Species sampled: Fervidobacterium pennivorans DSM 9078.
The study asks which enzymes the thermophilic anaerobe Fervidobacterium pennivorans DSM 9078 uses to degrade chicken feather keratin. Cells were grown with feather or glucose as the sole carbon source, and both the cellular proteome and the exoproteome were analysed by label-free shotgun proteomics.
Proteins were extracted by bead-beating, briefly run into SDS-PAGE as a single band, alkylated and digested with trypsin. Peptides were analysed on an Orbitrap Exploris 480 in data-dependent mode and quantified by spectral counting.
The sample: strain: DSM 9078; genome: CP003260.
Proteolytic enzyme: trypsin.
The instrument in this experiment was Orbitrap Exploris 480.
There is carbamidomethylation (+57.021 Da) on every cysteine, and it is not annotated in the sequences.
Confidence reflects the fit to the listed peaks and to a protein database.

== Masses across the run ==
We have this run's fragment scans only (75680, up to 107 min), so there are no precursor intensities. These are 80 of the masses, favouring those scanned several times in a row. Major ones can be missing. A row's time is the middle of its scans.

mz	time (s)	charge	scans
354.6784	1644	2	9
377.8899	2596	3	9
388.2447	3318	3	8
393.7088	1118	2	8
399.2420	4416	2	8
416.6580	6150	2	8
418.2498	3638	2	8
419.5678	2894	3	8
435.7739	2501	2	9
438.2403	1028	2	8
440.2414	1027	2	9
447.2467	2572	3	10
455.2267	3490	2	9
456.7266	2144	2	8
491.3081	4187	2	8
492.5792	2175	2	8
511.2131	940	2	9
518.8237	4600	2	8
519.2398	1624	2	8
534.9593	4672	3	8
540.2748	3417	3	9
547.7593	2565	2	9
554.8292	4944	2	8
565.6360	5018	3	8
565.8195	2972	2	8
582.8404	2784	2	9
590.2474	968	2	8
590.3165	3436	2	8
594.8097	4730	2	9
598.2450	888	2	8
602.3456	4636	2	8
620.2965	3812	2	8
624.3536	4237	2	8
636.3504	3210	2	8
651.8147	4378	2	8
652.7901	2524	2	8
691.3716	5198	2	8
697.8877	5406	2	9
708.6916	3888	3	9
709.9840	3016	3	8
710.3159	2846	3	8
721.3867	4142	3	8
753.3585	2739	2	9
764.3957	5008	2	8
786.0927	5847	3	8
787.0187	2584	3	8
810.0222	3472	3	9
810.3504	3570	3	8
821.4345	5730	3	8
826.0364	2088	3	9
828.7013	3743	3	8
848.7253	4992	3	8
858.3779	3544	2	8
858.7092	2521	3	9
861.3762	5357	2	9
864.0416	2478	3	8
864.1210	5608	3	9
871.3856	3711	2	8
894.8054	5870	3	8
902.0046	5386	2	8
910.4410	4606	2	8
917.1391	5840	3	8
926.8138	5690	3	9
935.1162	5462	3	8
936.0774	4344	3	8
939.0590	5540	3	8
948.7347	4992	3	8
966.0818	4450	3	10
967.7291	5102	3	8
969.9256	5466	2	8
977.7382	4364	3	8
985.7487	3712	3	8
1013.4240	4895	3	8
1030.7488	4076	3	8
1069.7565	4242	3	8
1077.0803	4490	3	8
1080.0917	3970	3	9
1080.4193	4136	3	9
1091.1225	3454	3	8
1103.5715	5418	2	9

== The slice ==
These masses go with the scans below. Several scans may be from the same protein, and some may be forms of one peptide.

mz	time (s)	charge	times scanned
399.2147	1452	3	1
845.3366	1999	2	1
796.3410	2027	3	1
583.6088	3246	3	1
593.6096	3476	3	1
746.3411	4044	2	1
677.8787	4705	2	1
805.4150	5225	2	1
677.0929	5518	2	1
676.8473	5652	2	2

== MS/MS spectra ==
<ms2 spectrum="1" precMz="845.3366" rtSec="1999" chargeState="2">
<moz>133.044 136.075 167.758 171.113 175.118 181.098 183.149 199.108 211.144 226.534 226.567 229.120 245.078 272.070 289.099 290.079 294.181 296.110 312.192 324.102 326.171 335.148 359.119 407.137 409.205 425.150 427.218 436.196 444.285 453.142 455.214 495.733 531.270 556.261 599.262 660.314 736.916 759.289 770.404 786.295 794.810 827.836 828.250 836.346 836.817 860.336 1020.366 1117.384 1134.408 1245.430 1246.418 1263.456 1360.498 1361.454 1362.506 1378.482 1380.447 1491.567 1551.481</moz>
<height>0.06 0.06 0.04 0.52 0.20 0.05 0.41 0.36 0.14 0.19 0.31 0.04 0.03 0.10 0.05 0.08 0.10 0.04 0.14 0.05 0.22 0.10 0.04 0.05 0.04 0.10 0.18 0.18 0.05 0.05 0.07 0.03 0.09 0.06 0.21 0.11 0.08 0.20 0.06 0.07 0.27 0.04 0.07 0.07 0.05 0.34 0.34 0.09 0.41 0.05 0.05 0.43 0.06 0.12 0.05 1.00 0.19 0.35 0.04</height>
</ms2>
Matches: {"TPIDENCTCYTCR": "99%"}
Peak annotations:
175.118 y1
335.148 y2
436.196 y3
599.262 y4
759.289 y5
860.336 y6
1020.366 y7
1134.408 y8
1263.456 y9
1378.482 y10
1491.567 y11
794.810 y12(2+)
199.108 b2
312.192 b3
427.218 b4
556.261 b5
1117.384 y8-NH3
1245.430 y9-H2O
1246.418 y9-NH3
1361.454 y10-NH3
786.295 y12-NH3(2+)
181.098 b2-H2O
294.181 b3-H2O
409.205 b4-H2O
171.113 a2
836.817 precursor-NH3(2+)
183.149 int PI-CO
211.144 int PI
229.120 int ID
245.078 int DE
324.102 int CY
326.171 int PID
359.119 int DEN
407.137 int TCY-H2O
425.150 int TCY
455.214 int PIDE
133.044 imm C(cam)
136.075 imm Y

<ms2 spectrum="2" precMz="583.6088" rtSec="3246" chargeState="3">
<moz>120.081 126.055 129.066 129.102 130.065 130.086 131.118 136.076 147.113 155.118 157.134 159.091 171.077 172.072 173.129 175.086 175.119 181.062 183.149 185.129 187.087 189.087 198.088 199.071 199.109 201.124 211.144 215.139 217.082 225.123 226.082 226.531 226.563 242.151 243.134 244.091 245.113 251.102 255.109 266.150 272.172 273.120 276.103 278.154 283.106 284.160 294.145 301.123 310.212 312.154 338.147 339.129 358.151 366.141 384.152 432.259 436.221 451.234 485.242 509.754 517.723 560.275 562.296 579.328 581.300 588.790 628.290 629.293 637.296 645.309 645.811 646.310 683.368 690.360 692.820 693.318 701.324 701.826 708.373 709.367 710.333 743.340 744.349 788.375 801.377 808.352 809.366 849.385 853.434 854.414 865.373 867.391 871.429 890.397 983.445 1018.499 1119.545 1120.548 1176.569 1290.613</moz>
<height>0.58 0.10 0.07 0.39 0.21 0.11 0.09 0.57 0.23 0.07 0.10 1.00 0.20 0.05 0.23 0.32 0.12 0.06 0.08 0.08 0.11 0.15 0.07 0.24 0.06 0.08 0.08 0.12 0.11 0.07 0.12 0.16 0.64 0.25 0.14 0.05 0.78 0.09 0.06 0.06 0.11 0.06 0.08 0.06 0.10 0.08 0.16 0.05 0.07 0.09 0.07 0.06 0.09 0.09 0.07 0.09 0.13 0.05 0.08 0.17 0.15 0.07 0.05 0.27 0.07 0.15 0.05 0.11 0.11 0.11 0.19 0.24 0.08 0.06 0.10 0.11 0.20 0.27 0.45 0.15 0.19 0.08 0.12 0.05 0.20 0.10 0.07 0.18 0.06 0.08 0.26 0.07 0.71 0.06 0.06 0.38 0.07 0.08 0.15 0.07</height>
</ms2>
Matches: {"ESIENGTFYEFREK": "99%"}
Peak annotations:
147.113 y1
432.259 y3
579.328 y4
708.373 y5
871.429 y6
436.221 y6(2+)
1018.499 y7
509.754 y7(2+)
1119.545 y8
560.275 y8(2+)
1176.569 y9
588.790 y9(2+)
1290.613 y10
645.811 y10(2+)
710.333 y11(2+)
217.082 b2
129.102 y1-H2O
130.086 y1-NH3
562.296 y4-NH3
690.360 y5-H2O
853.434 y6-H2O
854.414 y6-NH3
637.296 y10-NH3(2+)
701.324 y11-H2O(2+)
701.826 y11-NH3(2+)
801.377 y13-H2O(2+)
199.071 b2-H2O
312.154 b3-H2O
189.087 a2
255.109 int NGT-H2O
273.120 int NGT
120.081 imm F
136.076 imm Y
646.310 y10(2+) 13C
1120.548 y8 13C

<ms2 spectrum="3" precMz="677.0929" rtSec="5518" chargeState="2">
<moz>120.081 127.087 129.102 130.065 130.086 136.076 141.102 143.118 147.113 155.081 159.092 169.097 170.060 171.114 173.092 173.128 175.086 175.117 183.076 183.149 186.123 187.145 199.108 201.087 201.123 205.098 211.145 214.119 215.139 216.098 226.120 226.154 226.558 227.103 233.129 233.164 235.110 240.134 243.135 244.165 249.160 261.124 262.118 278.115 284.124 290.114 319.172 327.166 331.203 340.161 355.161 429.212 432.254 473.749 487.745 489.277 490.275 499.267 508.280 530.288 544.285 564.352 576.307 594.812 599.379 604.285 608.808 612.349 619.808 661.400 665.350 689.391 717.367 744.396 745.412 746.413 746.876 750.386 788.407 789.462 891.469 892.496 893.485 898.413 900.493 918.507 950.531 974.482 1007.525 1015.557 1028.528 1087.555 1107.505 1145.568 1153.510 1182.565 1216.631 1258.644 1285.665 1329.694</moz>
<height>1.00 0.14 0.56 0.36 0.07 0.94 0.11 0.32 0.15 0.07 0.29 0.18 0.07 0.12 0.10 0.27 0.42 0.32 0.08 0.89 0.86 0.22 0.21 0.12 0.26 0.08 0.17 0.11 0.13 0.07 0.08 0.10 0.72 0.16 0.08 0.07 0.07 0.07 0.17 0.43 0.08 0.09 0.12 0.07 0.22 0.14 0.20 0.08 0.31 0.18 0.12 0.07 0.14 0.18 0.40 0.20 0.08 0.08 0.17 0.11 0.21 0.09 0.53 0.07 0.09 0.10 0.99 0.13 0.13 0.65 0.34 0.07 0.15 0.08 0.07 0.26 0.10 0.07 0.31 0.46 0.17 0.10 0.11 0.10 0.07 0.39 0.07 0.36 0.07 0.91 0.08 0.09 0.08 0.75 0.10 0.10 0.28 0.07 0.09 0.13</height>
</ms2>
Matches: unidentified

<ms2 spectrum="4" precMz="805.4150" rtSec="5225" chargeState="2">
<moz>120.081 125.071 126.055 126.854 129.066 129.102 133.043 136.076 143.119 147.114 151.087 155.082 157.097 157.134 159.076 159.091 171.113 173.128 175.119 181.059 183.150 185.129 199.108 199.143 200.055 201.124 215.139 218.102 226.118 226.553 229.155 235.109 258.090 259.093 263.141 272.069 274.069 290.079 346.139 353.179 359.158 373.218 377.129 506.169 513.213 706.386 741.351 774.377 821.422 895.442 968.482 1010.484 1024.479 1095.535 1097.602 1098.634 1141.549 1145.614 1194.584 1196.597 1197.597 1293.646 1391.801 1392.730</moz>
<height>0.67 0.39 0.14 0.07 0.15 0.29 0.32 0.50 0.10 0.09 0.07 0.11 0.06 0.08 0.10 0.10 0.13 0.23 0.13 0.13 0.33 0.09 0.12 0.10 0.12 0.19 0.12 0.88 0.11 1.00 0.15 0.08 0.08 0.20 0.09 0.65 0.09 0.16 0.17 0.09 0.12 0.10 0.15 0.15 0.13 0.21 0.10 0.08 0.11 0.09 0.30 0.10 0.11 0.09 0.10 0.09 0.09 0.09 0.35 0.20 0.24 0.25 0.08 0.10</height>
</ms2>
Matches: {"VASGVDIFDSVFPTR": "90%"}
Peak annotations:
175.119 y1
373.218 y3
706.386 y6
821.422 y7
968.482 y8
1196.597 y10
171.113 b2
143.119 a2
120.081 imm F
1197.597 y10 13C

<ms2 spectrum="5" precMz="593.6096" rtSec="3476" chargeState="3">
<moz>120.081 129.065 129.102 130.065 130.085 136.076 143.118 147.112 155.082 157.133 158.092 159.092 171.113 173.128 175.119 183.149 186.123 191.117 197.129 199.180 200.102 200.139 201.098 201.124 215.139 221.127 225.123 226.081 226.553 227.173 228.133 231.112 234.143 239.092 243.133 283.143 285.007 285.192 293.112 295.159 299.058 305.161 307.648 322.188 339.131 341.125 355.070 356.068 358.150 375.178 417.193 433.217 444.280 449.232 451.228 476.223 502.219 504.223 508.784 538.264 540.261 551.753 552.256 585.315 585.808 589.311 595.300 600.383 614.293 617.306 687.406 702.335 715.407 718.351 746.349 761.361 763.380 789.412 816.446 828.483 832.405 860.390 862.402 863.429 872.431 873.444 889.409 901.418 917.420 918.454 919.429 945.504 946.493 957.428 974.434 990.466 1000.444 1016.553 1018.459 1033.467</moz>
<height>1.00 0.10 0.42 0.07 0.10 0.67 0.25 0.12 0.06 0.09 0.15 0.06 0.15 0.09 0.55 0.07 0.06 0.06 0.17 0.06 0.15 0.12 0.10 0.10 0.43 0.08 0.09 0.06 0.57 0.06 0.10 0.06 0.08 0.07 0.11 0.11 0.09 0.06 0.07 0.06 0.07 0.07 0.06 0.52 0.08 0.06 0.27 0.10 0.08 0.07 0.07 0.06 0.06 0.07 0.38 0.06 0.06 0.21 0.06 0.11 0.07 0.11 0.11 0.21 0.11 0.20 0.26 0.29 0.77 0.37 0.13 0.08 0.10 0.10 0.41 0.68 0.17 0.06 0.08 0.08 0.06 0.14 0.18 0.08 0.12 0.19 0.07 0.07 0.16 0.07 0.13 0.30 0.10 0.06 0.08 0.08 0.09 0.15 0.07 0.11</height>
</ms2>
Matches: {"MRESIENGTFYEFR": "99%"}
Peak annotations:
175.119 y1
322.188 y2
451.228 y3
614.293 y4
307.648 y4(2+)
761.361 y5
862.402 y6
919.429 y7
1033.467 y8
417.193 b3
504.223 b4
617.306 b5
746.349 b6
860.390 b7
917.420 b8
1018.459 b9
158.092 y1-NH3
305.161 y2-NH3
433.217 y3-H2O
901.418 y7-H2O
1000.444 b9-H2O
589.311 a5
718.351 a6
990.466 a9
173.128 int SI-CO
201.124 int SI
215.139 int IE-CO
225.123 int IE-H2O
243.133 int IE
293.112 int YE
120.081 imm F
136.076 imm Y

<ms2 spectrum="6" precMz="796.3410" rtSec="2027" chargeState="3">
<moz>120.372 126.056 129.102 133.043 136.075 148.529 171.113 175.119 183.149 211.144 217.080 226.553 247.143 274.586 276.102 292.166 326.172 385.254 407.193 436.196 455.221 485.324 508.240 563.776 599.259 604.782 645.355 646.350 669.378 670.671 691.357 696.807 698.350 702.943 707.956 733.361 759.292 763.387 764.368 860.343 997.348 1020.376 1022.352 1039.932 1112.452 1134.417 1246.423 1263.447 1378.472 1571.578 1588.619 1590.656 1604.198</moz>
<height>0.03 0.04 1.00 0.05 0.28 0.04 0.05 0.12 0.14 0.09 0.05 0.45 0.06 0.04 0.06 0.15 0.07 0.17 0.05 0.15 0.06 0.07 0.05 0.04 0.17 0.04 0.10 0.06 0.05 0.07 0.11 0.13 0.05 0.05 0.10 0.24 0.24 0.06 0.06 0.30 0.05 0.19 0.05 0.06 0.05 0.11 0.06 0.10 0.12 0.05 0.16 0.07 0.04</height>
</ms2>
Against scan 1, the neutral mass is about 697.34 Da heavier. Recurring here: that scan's y3, y4, y5, y6, y7, y8, y9 and y10.
Matches: {"YKYDKTPIDENCTCYTCR": "98%"}
Peak annotations:
175.119 y1
436.196 y3
599.259 y4
759.292 y5
860.343 y6
1020.376 y7
1134.417 y8
1263.447 y9
1378.472 y10
1588.619 y12
292.166 b2
455.221 b3
698.350 b5
1246.423 y9-NH3
1571.578 y12-NH3
1039.932 y16-NH3(2+)
326.172 int PID
407.193 int KYD
508.240 int YDKT
133.043 imm C(cam)
136.075 imm Y

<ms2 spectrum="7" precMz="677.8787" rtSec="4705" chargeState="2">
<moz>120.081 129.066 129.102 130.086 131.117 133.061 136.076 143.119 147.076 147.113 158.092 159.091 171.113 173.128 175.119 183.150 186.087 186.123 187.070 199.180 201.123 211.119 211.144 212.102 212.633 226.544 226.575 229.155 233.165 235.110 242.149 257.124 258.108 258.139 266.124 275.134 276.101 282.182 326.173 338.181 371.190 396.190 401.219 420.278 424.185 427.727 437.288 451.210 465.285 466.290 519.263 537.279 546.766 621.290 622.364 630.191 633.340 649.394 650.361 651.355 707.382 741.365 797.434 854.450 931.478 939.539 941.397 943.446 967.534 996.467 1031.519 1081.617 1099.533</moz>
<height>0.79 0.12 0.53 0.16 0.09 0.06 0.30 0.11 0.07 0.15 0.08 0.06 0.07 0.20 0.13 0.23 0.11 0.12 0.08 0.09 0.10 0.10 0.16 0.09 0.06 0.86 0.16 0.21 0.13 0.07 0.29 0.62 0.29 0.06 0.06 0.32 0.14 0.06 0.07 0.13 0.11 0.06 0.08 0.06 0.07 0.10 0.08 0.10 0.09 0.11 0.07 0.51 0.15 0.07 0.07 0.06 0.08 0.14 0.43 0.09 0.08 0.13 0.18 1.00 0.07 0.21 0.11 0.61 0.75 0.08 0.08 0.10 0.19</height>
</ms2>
Matches: {"ISHQAIFGIIQGA": "99%"}
Peak annotations:
147.076 y2
275.134 y3
201.123 b2
338.181 b3
537.279 b5
650.361 b6
797.434 b7
854.450 b8
427.727 b8(2+)
967.534 b9
129.066 y2-H2O
257.124 y3-H2O
258.108 y3-NH3
371.190 y4-NH3
519.263 b5-H2O
633.340 b6-NH3
173.128 a2
622.364 a6
939.539 a9
120.081 imm F

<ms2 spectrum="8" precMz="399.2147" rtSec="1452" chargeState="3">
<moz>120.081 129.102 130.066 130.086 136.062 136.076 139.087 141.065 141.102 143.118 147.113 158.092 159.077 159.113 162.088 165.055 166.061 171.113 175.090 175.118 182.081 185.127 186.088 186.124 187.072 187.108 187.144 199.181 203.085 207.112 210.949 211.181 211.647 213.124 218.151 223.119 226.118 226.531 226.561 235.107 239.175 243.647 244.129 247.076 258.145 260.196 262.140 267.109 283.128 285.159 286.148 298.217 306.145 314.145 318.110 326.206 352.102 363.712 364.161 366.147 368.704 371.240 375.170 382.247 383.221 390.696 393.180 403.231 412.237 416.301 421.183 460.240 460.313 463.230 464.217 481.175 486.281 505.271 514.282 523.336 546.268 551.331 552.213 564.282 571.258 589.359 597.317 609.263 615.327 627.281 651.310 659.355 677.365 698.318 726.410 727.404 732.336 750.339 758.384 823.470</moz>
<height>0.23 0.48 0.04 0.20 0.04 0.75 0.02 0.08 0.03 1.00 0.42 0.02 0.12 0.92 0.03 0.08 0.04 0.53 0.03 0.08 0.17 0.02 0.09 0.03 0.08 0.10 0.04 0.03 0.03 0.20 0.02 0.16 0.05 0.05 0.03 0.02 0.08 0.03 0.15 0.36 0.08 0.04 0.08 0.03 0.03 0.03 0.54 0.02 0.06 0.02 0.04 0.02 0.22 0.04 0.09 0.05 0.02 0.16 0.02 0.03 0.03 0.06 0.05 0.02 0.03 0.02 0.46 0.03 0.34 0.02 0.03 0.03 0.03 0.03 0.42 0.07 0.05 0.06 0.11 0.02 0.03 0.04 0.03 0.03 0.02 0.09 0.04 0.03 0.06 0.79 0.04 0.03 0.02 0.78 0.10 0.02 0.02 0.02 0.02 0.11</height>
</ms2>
Matches: {"SVGEPHEVTLK": "99%"}
Peak annotations:
147.113 y1
260.196 y2
460.313 y4
589.359 y5
726.410 y6
363.712 y6(2+)
823.470 y7
412.237 y7(2+)
505.271 y9(2+)
187.108 b2
244.129 b3
129.102 y1-H2O
130.086 y1-NH3
403.231 y7-H2O(2+)
226.118 b3-H2O
159.113 a2
364.161 int EPH
421.183 int GEPH
463.230 int PHEV
564.282 int PHEVT
677.365 int PHEVTL

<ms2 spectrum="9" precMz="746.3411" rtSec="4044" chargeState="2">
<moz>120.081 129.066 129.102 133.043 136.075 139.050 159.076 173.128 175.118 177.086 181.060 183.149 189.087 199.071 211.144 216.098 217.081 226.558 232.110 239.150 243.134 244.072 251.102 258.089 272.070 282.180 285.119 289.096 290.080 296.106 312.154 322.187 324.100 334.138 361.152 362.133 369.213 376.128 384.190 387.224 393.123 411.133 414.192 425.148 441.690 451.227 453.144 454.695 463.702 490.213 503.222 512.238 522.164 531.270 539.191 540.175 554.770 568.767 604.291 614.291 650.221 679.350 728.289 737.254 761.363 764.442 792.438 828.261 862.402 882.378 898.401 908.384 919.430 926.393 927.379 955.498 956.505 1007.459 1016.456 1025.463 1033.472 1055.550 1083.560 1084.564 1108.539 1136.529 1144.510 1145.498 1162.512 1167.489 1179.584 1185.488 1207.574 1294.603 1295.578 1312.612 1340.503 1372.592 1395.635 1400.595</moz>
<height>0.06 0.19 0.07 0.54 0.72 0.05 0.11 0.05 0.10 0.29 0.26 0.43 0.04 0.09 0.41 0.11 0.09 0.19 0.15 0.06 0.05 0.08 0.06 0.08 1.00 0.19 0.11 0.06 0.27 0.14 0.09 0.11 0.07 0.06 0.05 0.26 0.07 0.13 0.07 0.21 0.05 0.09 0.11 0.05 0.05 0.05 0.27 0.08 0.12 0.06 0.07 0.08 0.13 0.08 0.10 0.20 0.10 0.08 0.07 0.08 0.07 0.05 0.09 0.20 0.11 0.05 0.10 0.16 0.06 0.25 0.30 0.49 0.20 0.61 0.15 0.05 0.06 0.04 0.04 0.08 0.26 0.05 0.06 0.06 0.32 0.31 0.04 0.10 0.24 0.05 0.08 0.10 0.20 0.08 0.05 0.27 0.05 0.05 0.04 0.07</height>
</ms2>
Against scan 2, the neutral mass is about 257.14 Da lighter. The peaks in common include that scan's b2. Moved by the same mass: scan 2's y3 to 175.118 (y1 here), y4 to 322.187 (y2 here), y5 to 451.227 (y3 here), y6 to 614.291 (y4 here), y7 to 761.363 (y5 here).
Matches: {"ESIENGTFYEFR": "99%"}
Peak annotations:
175.118 y1
322.187 y2
451.227 y3
614.291 y4
761.363 y5
862.402 y6
919.430 y7
1033.472 y8
1162.512 y9
217.081 b2
1016.456 y8-NH3
1144.510 y9-H2O
1145.498 y9-NH3
199.071 b2-H2O
312.154 b3-H2O
189.087 a2
120.081 imm F
136.075 imm Y

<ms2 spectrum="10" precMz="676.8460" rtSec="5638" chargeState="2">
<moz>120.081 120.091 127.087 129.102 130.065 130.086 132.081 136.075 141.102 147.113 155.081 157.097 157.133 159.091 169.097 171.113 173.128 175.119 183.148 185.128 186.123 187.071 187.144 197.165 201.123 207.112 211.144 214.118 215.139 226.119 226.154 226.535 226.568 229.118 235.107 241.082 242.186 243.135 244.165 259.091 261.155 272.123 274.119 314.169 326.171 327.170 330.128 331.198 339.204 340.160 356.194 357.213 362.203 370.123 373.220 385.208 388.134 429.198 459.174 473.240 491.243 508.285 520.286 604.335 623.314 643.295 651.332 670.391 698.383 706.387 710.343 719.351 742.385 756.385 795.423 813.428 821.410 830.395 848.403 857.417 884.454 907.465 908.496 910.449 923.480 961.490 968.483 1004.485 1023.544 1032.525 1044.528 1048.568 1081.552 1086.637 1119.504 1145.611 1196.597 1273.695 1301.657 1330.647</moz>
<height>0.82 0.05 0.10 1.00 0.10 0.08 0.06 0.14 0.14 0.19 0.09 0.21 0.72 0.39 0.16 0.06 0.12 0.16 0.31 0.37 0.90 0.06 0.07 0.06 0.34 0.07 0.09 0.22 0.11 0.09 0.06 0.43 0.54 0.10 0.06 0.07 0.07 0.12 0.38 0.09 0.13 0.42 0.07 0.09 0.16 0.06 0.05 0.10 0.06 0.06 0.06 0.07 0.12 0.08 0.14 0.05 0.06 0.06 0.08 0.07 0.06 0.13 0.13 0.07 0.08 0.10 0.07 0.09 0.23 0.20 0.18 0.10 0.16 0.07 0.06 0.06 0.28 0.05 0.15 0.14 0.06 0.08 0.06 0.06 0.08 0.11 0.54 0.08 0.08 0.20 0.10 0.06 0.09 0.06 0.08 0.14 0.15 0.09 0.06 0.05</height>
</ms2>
Relative to scan 4, the neutral mass is about 257.14 Da lighter. The peaks in common include that scan's y1, y3, y6, y7, y8 and y10.
Matches: {"GVDIFDSVFPTR": "99%"}
Peak annotations:
175.119 y1
373.220 y3
520.286 y4
706.387 y6
821.410 y7
968.483 y8
1081.552 y9
1196.597 y10
157.097 b2
272.123 b3
385.208 b4
356.194 y3-NH3
129.102 a2
357.213 a4
120.081 imm F

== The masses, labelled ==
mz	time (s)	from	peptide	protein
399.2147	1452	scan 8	SVGEPHEVTLK	tgt
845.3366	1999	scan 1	TPIDENCTCYTCR	tgt
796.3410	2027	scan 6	YKYDKTPIDENCTCYTCR	tgt
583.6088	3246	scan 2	ESIENGTFYEFREK	tgt
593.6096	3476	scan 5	MRESIENGTFYEFR	tgt
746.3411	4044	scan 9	ESIENGTFYEFR	tgt
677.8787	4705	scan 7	ISHQAIFGIIQGA	tgt
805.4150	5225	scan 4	VASGVDIFDSVFPTR	tgt
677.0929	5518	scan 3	unknown	-
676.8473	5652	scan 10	GVDIFDSVFPTR	tgt

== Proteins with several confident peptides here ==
- Scans 1, 2, 4, 5, 6, 7, 8, 9 and 10: 9 peptides of Queuine tRNA-ribosyltransferase (tgt, H9UDC0). These scans cover residues 179-191, 218-228, 258-272, 293-310 and 347-362 of its 374 residues.